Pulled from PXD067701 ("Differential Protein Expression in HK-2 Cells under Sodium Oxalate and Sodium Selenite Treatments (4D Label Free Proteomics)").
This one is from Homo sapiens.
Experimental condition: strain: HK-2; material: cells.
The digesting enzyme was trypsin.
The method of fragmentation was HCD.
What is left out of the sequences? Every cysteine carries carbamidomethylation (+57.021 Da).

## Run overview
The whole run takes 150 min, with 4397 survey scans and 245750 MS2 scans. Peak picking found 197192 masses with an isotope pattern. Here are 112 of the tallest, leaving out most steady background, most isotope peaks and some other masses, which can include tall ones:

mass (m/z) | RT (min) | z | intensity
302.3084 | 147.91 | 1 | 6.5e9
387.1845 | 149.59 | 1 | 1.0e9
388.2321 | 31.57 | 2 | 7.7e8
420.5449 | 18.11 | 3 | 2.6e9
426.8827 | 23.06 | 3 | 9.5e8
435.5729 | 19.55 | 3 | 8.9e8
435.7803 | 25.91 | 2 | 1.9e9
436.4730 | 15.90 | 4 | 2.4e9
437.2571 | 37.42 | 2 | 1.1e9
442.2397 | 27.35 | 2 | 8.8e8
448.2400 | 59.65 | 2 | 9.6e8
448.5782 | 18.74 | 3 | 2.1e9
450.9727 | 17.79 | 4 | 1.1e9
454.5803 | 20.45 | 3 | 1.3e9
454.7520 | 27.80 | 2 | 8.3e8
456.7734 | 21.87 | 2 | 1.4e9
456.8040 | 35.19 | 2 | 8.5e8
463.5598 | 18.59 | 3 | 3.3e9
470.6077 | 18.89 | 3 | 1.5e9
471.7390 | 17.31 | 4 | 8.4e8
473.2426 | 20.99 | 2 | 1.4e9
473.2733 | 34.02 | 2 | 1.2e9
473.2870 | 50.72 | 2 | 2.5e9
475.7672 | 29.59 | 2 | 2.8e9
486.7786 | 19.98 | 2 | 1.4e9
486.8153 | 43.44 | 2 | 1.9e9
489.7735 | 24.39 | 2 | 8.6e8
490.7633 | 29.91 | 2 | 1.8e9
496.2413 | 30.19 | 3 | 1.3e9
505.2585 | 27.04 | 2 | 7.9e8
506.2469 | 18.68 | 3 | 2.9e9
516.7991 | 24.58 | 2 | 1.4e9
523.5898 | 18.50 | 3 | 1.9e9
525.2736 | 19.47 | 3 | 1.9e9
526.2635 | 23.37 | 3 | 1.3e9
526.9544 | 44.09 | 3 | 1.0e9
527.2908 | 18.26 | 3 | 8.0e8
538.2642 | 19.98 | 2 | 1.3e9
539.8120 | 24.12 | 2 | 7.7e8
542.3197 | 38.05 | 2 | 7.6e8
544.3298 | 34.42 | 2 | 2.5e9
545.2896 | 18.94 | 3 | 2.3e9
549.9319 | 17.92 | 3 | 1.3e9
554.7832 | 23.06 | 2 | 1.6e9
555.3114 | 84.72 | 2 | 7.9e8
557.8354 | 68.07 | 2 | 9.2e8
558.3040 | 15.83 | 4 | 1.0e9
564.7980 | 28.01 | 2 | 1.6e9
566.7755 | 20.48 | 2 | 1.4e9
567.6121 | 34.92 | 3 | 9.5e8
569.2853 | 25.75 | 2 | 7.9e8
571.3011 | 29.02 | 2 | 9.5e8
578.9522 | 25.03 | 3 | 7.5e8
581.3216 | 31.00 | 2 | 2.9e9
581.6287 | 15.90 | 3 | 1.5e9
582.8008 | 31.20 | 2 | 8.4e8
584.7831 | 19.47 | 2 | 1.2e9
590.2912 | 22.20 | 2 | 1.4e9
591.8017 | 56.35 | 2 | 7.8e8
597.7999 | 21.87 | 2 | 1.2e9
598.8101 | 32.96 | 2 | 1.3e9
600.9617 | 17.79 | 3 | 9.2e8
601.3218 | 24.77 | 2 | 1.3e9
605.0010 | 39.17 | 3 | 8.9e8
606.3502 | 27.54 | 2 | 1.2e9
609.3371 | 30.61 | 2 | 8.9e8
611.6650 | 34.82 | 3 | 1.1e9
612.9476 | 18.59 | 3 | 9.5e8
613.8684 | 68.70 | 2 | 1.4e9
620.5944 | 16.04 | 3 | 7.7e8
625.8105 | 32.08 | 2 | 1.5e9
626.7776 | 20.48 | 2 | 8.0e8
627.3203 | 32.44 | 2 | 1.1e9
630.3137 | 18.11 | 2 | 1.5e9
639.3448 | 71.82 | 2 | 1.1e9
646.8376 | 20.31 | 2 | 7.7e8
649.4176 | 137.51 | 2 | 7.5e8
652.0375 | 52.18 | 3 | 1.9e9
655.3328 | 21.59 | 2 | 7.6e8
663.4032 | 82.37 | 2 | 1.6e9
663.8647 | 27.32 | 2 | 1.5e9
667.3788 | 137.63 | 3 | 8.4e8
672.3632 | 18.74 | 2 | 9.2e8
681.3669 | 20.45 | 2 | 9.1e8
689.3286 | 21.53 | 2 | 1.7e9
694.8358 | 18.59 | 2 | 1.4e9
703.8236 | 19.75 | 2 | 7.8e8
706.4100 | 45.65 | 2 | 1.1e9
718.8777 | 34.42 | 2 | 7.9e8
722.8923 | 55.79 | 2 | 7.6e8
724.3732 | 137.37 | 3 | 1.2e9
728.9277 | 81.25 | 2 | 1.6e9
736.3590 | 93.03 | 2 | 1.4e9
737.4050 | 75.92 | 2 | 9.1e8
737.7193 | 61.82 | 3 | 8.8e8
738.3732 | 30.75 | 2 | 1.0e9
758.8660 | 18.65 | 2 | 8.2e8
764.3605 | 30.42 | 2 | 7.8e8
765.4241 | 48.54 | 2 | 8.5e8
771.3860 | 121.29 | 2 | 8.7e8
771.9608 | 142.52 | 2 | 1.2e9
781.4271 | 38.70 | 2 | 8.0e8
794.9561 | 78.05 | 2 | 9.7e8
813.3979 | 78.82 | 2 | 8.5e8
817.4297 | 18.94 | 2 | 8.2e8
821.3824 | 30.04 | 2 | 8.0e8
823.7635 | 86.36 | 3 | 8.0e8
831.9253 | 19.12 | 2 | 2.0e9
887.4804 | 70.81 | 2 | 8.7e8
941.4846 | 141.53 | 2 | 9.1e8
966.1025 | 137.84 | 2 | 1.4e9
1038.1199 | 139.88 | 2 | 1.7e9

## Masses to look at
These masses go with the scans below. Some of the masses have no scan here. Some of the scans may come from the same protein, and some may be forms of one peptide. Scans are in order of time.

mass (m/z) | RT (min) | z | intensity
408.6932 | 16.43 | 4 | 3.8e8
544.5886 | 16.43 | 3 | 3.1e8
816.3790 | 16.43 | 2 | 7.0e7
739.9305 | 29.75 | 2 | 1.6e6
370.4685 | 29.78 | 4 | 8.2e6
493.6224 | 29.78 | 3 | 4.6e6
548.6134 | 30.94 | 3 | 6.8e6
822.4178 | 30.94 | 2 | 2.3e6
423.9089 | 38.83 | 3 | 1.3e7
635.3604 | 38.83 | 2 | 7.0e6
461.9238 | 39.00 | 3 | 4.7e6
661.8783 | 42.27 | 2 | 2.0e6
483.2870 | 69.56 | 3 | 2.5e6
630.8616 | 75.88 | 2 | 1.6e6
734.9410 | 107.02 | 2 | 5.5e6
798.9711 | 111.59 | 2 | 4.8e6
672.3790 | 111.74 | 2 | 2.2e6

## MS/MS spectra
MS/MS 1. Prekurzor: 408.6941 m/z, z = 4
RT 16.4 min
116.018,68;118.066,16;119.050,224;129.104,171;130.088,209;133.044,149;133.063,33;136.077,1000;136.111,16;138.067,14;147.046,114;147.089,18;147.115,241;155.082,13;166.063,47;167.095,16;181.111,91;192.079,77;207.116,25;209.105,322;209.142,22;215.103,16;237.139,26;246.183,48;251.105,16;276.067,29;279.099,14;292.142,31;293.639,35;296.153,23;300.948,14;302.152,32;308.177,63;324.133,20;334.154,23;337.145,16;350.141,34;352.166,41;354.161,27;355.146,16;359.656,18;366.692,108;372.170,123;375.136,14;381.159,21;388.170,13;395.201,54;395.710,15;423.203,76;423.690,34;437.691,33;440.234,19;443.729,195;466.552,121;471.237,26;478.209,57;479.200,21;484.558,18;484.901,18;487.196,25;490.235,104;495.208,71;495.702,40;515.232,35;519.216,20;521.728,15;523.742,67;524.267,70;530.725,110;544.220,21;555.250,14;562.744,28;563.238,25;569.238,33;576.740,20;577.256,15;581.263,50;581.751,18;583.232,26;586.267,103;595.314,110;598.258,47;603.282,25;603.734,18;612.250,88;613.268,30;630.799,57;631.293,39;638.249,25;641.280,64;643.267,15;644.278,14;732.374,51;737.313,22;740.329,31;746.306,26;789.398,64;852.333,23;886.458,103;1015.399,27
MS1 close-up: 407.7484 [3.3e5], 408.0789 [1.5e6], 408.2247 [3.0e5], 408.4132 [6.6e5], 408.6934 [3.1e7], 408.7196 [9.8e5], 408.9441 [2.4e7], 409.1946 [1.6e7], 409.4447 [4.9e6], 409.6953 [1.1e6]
Peak annotations: y1-H2O at 129.10; y1-NH3 at 130.09; imm. Y at 136.08; y1 at 147.12; b5²⁺ at 293.64; b3 at 308.18; b10³⁺ at 354.16; b4 at 471.24; y9-NH3²⁺ at 515.23; b10-H2O²⁺ at 521.73; y9²⁺ at 523.74; y4-NH3 at 555.25; y10²⁺ at 581.26; b5 at 586.27
Sequence: HIGYDDSSKGFDYK
Estimated confidence: probable, 90%
Runners-up: nothing close

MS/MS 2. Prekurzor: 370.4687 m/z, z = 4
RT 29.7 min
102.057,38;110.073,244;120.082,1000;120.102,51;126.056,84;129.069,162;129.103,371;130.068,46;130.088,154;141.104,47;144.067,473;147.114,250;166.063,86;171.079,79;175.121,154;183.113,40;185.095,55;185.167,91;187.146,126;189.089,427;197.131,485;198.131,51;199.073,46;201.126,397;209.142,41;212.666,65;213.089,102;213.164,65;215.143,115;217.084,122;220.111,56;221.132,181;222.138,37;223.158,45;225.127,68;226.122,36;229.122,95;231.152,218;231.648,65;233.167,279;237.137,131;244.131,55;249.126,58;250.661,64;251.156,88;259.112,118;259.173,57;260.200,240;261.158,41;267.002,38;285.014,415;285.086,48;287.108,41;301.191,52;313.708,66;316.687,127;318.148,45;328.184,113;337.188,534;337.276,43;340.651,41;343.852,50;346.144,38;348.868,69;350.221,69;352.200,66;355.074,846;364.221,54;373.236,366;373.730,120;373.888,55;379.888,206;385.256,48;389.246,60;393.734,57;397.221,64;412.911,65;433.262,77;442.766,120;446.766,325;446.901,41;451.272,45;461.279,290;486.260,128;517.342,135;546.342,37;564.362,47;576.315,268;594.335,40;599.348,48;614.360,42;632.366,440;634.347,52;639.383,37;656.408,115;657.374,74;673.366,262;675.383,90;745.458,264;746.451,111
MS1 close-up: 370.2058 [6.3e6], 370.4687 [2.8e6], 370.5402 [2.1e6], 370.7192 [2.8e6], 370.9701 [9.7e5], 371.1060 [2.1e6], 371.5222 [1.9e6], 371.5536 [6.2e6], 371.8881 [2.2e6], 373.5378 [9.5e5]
Peak annotations: a1 at 102.06; imm. H at 110.07; y1 at 175.12; a2 at 215.14; y4-H2O²⁺ at 222.14; y6³⁺ at 225.13; y6-H2O²⁺ at 328.18; y6²⁺ at 337.19; y10³⁺ at 379.89; y7²⁺ at 393.73; y11³⁺ at 412.91; y4 at 461.28; y5 at 576.32; y6 at 673.37; b6-H2O at 675.38
Sequence: EIVHLTLPDGTKR
Estimated confidence: confident, 99%
Runners-up: nothing close

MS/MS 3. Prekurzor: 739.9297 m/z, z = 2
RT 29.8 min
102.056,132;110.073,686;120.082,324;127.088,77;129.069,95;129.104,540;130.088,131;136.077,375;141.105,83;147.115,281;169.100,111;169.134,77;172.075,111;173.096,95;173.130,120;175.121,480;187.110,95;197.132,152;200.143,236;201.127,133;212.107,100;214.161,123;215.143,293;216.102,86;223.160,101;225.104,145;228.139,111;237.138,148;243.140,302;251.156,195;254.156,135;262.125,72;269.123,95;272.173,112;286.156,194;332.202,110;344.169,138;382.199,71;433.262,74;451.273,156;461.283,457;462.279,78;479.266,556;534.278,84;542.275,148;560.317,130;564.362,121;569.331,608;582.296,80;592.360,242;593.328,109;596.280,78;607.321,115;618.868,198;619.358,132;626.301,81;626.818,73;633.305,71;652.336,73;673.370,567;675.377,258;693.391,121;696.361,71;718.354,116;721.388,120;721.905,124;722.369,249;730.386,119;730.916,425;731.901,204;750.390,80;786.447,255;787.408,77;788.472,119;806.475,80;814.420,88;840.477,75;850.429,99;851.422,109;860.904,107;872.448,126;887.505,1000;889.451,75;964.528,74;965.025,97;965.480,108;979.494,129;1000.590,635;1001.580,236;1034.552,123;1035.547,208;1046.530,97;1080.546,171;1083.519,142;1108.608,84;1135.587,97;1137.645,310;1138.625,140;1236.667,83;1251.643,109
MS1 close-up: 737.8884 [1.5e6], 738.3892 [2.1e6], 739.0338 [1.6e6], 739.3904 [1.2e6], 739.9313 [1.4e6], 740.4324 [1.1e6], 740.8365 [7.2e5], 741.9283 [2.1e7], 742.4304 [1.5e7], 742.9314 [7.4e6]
Same neutral mass as scan 2, in a different charge state and at about the same time. The peaks in common include that scan's y1, y4 and y6.
Peak annotations: a1 at 102.06; imm. H at 110.07; y1 at 175.12; a2 at 215.14; b2 at 243.14; a4 at 451.27; y4 at 461.28; b4 at 479.27; y10-H2O²⁺ at 560.32; y10²⁺ at 569.33; b5 at 592.36; y11²⁺ at 618.87; y6 at 673.37; b6-H2O at 675.38; b6 at 693.39; precursor-H2O²⁺ at 730.92; y7 at 786.45; b7-H2O at 788.47; b7 at 806.48; y8 at 887.51; y9 at 1000.59; y10 at 1137.65
Sequence: EIVHLTLPDGTKR
Estimated confidence: confident, 99%
Runners-up: nothing close

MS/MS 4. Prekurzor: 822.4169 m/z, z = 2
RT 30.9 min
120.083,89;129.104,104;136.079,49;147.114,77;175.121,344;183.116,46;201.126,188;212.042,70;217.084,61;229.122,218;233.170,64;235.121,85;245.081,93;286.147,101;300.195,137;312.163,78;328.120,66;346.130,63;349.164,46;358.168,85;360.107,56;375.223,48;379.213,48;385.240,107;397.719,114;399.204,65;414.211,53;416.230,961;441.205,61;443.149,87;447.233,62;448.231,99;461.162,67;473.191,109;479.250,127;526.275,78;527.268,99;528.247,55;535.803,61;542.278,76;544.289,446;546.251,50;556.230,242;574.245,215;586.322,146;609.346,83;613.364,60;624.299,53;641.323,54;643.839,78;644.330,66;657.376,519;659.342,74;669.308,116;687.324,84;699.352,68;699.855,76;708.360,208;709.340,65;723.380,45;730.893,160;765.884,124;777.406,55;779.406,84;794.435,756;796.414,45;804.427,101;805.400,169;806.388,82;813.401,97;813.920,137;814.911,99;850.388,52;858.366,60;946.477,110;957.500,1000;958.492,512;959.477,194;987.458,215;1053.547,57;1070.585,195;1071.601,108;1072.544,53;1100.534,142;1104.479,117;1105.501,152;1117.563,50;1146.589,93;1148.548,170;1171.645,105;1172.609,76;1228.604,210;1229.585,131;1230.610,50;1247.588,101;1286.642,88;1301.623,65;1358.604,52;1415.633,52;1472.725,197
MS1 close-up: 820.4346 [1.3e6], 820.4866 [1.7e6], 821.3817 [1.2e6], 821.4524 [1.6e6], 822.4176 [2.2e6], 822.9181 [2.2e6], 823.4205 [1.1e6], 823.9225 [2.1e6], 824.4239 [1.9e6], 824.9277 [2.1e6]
Peak annotations: imm. Y at 136.08; y1 at 175.12; a2 at 201.13; internal DT at 217.08; b2 at 229.12; internal DE at 245.08; internal EDT-H2O at 328.12; internal EDT at 346.13; b3 at 358.17; internal DED at 360.11; internal HLQ at 379.21; y7²⁺ at 397.72; y4-NH3 at 399.20; y4 at 416.23; b4 at 473.19; y8²⁺ at 479.25; y5-H2O at 526.28; y9-NH3²⁺ at 527.27; y9²⁺ at 535.80; internal YHLQ at 542.28; y5 at 544.29; b5-H2O at 556.23; b5 at 574.25; y10²⁺ at 586.32; y11²⁺ at 643.84; y6 at 657.38; b6-H2O at 669.31; b6 at 687.32; y12-H2O²⁺ at 699.35; y12-NH3²⁺ at 699.86; y12²⁺ at 708.36; y13²⁺ at 765.88; y7-NH3 at 777.41; y7 at 794.44; precursor-H2O²⁺ at 813.40; b7 at 850.39; y8 at 957.50; b8 at 987.46; y9-NH3 at 1053.55; y9 at 1070.59; a9 at 1072.54; b9 at 1100.53; y10 at 1171.65; b10 at 1228.60; y11 at 1286.64
Sequence: LDEDTIYHLQPSGR
Estimated confidence: confident, 99%
Runners-up: nothing close

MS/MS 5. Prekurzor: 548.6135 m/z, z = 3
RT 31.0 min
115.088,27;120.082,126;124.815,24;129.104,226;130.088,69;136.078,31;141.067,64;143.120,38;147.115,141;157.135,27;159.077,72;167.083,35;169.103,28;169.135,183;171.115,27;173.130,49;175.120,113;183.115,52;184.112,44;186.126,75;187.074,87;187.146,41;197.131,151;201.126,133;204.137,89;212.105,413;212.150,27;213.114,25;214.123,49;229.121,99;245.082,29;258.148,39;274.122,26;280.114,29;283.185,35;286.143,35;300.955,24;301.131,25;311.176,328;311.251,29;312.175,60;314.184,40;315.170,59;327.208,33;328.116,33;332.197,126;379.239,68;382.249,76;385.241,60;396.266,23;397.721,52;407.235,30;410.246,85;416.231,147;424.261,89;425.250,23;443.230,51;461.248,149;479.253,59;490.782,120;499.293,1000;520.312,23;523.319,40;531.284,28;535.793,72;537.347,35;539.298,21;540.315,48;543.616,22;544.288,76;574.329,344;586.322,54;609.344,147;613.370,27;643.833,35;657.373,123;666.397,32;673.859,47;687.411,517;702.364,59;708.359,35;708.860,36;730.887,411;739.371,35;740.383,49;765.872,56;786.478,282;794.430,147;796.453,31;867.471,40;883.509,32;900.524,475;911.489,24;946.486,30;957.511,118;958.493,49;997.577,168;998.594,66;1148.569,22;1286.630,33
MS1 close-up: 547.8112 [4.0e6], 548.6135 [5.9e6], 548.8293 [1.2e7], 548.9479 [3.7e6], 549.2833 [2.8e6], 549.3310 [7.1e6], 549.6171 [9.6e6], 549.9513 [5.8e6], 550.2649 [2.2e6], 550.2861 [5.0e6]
The same neutral mass as scan 4, in a different charge state and at about the same time. Shared peaks include scan 4's y7²⁺, y8, y8²⁺, y9²⁺, y10²⁺, y11²⁺, y12²⁺ and y13²⁺.
Peak annotations: imm. Y at 136.08; y1 at 175.12; a2 at 201.13; b2 at 229.12; y7²⁺ at 397.72; y4 at 416.23; y8²⁺ at 479.25; y9²⁺ at 535.79; y5 at 544.29; y10²⁺ at 586.32; y11²⁺ at 643.83; y6 at 657.37; y12²⁺ at 708.36; y12²⁺+i at 708.86; y13²⁺ at 765.87; y7 at 794.43; y8 at 957.51
Sequence: LDEDTIYHLQPSGR
Estimated confidence: probable, 90%
Runners-up: nothing close

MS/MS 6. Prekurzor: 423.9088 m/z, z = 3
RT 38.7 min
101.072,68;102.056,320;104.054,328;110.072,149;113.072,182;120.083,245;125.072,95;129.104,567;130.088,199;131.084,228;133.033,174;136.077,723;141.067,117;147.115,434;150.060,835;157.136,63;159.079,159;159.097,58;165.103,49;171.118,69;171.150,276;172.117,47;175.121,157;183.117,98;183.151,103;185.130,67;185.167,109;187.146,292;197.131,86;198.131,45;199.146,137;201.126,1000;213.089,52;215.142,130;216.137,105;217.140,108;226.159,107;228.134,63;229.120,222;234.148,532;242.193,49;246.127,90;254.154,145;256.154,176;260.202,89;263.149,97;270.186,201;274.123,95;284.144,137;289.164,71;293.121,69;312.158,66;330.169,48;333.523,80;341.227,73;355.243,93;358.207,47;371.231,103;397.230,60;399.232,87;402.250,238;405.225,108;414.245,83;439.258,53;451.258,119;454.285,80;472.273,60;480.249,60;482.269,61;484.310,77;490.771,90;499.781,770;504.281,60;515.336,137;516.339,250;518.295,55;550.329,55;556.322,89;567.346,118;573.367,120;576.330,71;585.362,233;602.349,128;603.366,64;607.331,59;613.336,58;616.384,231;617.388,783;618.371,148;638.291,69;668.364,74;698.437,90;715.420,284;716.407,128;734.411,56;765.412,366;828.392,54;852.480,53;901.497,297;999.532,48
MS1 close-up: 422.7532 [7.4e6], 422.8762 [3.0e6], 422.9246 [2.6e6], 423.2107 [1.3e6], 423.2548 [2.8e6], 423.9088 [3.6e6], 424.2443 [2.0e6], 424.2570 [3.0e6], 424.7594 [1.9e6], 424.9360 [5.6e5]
Peak annotations: y1-H2O at 129.10; y1-NH3 at 130.09; a2 at 131.08; b2-H2O at 141.07; y1 at 147.12; b2 at 159.08; y2-H2O at 216.14; y2 at 234.15; b3-H2O at 254.15; y8³⁺ at 333.52; internal LPW at 397.23; y7²⁺ at 451.26; y8-H2O²⁺ at 490.77; y8²⁺ at 499.78; y9²⁺ at 556.32; y6 at 715.42; internal PWLRPD at 765.41; y7 at 901.50
Sequence: GTLPWLRPDSK
Estimated confidence: confident, 99%
Runners-up: nothing close

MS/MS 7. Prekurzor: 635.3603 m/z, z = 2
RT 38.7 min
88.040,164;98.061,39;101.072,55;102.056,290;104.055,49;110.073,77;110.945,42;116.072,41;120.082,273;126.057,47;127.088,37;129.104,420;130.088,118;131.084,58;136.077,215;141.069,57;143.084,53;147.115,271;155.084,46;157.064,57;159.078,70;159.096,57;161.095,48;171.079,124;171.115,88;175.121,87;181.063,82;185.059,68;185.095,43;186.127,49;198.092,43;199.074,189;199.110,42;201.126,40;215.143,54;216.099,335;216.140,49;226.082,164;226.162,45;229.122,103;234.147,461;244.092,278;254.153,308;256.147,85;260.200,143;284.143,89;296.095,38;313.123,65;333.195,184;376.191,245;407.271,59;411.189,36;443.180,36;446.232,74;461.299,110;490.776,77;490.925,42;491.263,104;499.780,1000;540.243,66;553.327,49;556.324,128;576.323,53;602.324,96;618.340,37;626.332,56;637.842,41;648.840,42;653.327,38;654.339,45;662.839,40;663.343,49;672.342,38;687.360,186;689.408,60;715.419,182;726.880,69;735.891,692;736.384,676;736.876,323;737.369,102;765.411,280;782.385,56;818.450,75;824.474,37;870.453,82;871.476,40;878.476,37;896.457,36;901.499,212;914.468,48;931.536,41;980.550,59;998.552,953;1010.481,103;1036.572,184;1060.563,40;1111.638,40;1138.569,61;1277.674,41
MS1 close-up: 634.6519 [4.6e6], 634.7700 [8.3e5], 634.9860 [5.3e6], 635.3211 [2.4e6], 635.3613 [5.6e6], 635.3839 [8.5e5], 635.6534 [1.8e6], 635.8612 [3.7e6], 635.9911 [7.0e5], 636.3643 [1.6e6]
The same neutral mass as scan 6, at another charge and at about the same time. Shared peaks include that scan's b2, y1, y2, y6, y7, y8²⁺ and y9²⁺.
Peak annotations: imm. D at 88.04; y1-H2O at 129.10; y1-NH3 at 130.09; a2 at 131.08; b2-H2O at 141.07; y1 at 147.12; b2 at 159.08; imm. W at 159.10; y2 at 234.15; b3-H2O at 254.15; y4 at 446.23; y8-H2O²⁺ at 490.78; y8-NH3²⁺ at 491.26; y8²⁺ at 499.78; internal PWLR at 553.33; y9²⁺ at 556.32; y6 at 715.42; internal PWLRPD at 765.41; y7 at 901.50; y8-H2O at 980.55; y8 at 998.55; b9 at 1036.57; y9 at 1111.64
Sequence: GTLPWLRPDSK
Estimated confidence: confident, 99%
Runners-up: nothing close

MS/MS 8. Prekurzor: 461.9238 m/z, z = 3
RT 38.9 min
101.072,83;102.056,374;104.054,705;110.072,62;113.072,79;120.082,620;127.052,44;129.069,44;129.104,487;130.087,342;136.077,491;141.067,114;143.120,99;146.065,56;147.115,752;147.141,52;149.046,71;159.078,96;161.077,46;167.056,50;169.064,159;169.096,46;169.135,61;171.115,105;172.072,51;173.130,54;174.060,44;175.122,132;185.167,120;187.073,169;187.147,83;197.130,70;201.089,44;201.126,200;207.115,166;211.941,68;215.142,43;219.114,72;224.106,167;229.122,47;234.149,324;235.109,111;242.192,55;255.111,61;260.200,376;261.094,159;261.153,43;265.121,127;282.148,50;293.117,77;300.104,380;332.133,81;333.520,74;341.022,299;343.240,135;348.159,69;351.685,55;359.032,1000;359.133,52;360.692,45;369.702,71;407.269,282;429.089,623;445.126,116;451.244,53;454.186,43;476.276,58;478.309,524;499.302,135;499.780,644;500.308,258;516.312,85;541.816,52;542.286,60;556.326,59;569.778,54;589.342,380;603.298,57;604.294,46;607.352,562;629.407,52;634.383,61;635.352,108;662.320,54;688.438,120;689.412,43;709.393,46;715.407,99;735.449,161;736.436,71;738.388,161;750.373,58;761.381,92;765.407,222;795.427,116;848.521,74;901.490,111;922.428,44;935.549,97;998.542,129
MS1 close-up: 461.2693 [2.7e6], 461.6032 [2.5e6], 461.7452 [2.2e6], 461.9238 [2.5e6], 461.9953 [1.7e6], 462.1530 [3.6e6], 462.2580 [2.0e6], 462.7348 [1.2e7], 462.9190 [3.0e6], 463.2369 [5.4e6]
Against scan 7, this peptide measures about 114.04 Da heavier. Recurring here: that scan's y1, y2, y6, y7, y8, y8²⁺ and y9²⁺.
Peak annotations: y1-H2O at 129.10; y1-NH3 at 130.09; y1 at 147.12; b2 at 172.07; y2 at 234.15; b3-H2O at 255.11; y7²⁺ at 451.24; y8²⁺ at 499.78; y9²⁺ at 556.33; y11²⁺ at 635.35; y6 at 715.41; b7-NH3 at 765.41; y7 at 901.49; y8 at 998.54
Sequence: NGTLPWLRPDSK
Estimated confidence: confident, 99%
Runners-up: nothing close

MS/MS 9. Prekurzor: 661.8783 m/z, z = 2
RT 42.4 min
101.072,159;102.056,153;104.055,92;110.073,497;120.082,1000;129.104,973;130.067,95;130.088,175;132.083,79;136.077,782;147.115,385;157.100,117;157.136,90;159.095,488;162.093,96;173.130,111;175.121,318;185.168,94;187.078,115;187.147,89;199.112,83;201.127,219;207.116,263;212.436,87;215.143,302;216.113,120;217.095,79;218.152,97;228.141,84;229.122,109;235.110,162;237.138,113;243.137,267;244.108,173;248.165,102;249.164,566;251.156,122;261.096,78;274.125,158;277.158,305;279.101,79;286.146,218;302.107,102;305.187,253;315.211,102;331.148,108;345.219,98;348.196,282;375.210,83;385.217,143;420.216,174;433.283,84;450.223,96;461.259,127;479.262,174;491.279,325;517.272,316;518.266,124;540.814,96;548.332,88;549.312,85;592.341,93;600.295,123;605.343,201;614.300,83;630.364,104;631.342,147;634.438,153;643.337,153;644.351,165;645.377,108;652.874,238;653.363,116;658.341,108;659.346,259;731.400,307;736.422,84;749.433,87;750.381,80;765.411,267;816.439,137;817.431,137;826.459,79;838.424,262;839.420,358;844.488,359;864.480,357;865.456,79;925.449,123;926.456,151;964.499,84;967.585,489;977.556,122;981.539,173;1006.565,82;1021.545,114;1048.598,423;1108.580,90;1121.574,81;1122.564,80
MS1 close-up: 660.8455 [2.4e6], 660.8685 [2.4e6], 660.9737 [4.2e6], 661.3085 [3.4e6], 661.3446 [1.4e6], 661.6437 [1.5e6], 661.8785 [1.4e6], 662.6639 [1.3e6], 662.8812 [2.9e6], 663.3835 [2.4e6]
Relative to scan 3, the neutral mass is about 156.10 Da lighter. The peaks in common include that scan's b2 and b4. Shifted by that mass: that scan's y4 to 305.19 (y3 here), y6 to 517.27 (y5 here), y8 to 731.40 (y7 here), y9 to 844.49 (y8 here), y10 to 981.54 (y9 here).
Peak annotations: a1 at 102.06; imm. H at 110.07; y1-H2O at 129.10; y1-NH3 at 130.09; y1 at 147.12; a2 at 215.14; b2 at 243.14; y2 at 248.17; y3 at 305.19; y4 at 420.22; b4-H2O at 461.26; b4 at 479.26; y9²⁺ at 491.28; y5 at 517.27; y10²⁺ at 540.81; b5 at 592.34; y6 at 630.36; precursor-H2O²⁺ at 652.87; precursor-NH3²⁺ at 653.36; y7 at 731.40; y8 at 844.49; y9 at 981.54
Sequence: EIVHLTLPDGTK
Estimated confidence: confident, 99%
Runners-up: nothing close

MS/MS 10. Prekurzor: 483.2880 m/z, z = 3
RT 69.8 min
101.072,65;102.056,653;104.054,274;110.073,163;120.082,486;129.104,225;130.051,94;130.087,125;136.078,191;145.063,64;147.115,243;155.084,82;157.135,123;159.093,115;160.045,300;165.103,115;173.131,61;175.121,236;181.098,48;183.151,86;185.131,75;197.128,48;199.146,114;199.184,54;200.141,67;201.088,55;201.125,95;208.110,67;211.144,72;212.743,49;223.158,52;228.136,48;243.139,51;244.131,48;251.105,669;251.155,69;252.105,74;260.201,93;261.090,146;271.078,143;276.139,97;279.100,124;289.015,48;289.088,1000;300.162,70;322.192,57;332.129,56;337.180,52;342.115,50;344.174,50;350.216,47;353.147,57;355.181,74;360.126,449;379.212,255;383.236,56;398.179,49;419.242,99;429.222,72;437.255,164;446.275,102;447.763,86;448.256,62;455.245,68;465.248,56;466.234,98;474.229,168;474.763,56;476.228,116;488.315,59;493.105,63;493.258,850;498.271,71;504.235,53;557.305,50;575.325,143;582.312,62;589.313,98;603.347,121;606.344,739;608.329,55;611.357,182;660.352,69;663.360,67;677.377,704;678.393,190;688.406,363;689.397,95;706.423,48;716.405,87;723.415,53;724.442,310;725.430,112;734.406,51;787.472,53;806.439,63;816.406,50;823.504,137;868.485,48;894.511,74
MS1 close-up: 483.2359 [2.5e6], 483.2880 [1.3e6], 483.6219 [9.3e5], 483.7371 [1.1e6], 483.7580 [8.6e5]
Peak annotations: imm. H at 110.07; y1-H2O at 129.10; y1-NH3 at 130.09; b2 at 145.06; y1 at 147.12; b3 at 244.13; y4 at 498.27; y5 at 611.36; y6-H2O at 706.42; y6 at 724.44; y7 at 823.50
Sequence: SGVNGPLVILDHVK
Estimated confidence: probable, 90%
Runners-up: nothing close

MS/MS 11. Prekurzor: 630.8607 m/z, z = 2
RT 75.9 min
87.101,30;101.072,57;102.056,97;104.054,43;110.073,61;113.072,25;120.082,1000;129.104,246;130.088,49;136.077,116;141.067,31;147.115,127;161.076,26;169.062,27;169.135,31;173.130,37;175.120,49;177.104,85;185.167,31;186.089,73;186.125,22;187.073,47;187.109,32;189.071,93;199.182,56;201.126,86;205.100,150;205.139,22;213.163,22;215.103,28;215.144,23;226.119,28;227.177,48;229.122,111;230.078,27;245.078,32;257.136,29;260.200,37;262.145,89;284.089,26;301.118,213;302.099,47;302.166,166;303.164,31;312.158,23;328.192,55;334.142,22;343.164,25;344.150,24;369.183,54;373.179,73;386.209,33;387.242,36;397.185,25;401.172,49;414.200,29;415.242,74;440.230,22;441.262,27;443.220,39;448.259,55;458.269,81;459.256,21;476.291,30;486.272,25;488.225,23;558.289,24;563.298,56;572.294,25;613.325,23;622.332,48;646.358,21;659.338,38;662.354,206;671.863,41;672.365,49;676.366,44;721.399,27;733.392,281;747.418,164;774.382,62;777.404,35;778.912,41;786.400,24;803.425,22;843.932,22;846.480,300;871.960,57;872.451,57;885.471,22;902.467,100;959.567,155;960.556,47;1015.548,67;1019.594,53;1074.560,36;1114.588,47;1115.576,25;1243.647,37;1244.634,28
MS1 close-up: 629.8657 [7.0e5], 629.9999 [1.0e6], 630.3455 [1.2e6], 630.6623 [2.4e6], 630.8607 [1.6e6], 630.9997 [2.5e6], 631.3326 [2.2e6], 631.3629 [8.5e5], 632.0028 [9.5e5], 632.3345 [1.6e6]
Peak annotations: imm. E at 102.06; imm. M at 104.05; a2 at 161.08; y1 at 175.12; b2 at 189.07; b4 at 415.24; y4-H2O at 458.27; y4-NH3 at 459.26; y4 at 476.29; precursor-NH3²⁺ at 622.33; y6 at 662.35; y7 at 733.39; y8 at 846.48; y9 at 959.57
Sequence: GMILLAGEITSR
Estimated confidence: confident, 99%
Runners-up: nothing close

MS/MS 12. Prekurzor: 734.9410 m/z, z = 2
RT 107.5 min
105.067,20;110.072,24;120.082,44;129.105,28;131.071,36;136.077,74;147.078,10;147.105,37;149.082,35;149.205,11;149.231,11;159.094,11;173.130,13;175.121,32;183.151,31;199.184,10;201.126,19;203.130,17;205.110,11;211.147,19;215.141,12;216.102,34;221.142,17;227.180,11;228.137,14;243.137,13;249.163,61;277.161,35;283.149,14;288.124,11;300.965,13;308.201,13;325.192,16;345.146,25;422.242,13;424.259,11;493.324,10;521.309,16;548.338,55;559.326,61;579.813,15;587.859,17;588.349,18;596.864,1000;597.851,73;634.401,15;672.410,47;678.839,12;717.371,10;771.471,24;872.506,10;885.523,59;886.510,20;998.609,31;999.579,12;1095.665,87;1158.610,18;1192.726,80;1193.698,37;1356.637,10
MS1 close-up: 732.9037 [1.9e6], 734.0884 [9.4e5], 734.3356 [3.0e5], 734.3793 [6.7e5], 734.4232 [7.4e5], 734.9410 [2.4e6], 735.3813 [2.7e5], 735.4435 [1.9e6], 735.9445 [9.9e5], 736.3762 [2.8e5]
Peak annotations: imm. Y at 136.08; internal SL-CO at 173.13; y1 at 175.12; internal PI-CO at 183.15; internal SL at 201.13; internal PI at 211.15; internal IN at 228.14; a2 at 249.16; b2 at 277.16; internal PPI at 308.20; internal PIN at 325.19; internal PPIN at 422.24; internal PINV at 424.26; y10²⁺ at 548.34; y5 at 559.33; y11-H2O²⁺ at 587.86; y11-NH3²⁺ at 588.35; y11²⁺ at 596.86; internal PPINVL at 634.40; y6 at 672.41; y7 at 771.47; y8 at 885.52; y9 at 998.61; y10 at 1095.67; y11 at 1192.73
Sequence: IYPPINVLPSLSR
Estimated confidence: confident, 99%
Runners-up: nothing close

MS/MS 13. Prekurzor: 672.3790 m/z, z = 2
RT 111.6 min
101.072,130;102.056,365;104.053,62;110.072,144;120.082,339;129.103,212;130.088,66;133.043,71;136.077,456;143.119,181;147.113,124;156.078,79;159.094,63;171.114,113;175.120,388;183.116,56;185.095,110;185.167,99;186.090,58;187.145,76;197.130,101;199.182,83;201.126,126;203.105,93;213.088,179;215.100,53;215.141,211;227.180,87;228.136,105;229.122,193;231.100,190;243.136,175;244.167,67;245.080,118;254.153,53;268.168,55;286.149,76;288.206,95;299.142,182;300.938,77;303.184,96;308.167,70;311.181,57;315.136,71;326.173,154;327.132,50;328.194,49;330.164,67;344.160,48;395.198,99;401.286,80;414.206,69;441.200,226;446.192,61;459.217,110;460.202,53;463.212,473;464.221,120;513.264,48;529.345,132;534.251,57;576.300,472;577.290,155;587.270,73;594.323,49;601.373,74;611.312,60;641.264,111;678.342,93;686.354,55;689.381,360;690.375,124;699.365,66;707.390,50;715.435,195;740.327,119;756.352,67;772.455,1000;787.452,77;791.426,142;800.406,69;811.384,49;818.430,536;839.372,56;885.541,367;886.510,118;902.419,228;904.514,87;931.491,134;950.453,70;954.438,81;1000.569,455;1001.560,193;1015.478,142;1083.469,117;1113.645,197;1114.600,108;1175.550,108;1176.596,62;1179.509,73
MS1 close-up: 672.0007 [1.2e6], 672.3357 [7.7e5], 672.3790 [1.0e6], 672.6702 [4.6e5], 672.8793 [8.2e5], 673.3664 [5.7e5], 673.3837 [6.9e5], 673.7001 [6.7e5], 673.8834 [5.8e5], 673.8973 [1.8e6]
Peak annotations: imm. Q at 101.07; a1 at 102.06; imm. W at 159.09; y1 at 175.12; a2 at 203.11; b2-H2O at 213.09; b2 at 231.10; y2 at 288.21; b3-H2O at 326.17; y3 at 401.29; b4-H2O at 441.20; b4 at 459.22; y4 at 529.35; b6-H2O at 611.31; y5 at 715.44; y6 at 772.46; y7 at 885.54; y8 at 1000.57; y9 at 1113.65
Sequence: ETLDIGWQLLR
Estimated confidence: confident, 99%
Runners-up: nothing close

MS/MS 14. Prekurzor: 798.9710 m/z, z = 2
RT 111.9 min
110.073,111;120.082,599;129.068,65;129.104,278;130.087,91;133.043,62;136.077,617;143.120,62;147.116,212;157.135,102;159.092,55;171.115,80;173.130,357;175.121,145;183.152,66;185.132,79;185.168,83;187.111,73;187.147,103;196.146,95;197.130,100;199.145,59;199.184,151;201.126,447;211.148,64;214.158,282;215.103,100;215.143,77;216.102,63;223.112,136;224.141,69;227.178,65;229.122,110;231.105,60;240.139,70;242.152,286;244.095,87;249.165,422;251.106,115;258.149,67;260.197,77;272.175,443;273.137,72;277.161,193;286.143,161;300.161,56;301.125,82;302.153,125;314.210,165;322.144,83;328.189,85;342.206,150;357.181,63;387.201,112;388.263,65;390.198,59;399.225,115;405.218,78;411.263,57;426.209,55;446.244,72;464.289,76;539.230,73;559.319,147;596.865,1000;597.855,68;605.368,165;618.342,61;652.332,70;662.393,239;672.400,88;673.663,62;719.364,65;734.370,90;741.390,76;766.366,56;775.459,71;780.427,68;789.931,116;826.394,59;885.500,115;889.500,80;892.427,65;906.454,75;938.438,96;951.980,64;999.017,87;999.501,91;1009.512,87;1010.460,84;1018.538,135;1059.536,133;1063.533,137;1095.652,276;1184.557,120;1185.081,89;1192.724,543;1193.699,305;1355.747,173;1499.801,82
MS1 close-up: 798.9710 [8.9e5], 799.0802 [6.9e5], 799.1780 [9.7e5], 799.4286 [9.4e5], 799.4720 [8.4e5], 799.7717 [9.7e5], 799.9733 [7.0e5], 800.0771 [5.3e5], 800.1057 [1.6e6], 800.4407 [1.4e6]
Compared with scan 12, the neutral mass is about 128.06 Da heavier. The peaks in common include that scan's y1, y5, y6, y10, y11 and y11²⁺. Moved by the same mass: scan 12's b2 to 405.22 (b3 here).
Peak annotations: imm. Y at 136.08; y1 at 175.12; a2 at 214.16; b2-H2O at 224.14; b2 at 242.15; b3-H2O at 387.20; b3 at 405.22; internal LPSL at 411.26; y5 at 559.32; y11²⁺ at 596.87; y6 at 672.40; y8 at 885.50; y10 at 1095.65; y11 at 1192.72; y12 at 1355.75
Sequence: QIYPPINVLPSLSR
Estimated confidence: confident, 99%
Runners-up: nothing close

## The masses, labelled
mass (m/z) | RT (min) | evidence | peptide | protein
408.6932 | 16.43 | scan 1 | HIGYDDSSKGFDYK | MAT2A
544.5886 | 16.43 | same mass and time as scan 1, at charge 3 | HIGYDDSSKGFDYK | MAT2A
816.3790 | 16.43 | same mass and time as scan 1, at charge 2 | HIGYDDSSKGFDYK | MAT2A
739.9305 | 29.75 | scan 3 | EIVHLTLPDGTKR | ATP6V1B2
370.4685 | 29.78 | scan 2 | EIVHLTLPDGTKR | ATP6V1B2
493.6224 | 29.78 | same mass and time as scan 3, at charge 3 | EIVHLTLPDGTKR | ATP6V1B2
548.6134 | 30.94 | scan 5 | LDEDTIYHLQPSGR | MAT2A
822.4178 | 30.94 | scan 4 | LDEDTIYHLQPSGR | MAT2A
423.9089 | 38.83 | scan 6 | GTLPWLRPDSK | MAT2A
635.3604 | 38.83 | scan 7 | GTLPWLRPDSK | MAT2A
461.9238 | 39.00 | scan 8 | NGTLPWLRPDSK | MAT2A
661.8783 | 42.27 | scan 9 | EIVHLTLPDGTK | ATP6V1B2
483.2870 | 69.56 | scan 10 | SGVNGPLVILDHVK | ATP6V1B2
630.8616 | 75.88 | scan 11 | GMILLAGEITSR | MAT2A
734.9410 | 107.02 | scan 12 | IYPPINVLPSLSR | ATP6V1B2 (or a close relative)
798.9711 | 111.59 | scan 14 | QIYPPINVLPSLSR | ATP6V1B2 (or a close relative)
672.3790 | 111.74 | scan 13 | ETLDIGWQLLR | ATP6V1B2

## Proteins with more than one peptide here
- Scans 1, 4, 5, 6, 7, 8 and 11: 5 peptides of S-adenosylmethionine synthase isoform type-2 (MAT2A, P31153). These scans cover residues 63-74, 89-102, 170-181 and 236-249 of its 395 residues.
- Scans 2, 3, 9, 10, 12, 13 and 14: 6 peptides of V-type proton ATPase subunit B, brain isoform (ATP6V1B2, P21281). These scans cover residues 51-64, 70-82, 387-400 and 475-485 of its 511 residues. 2 of the peptides could also come from a close relative.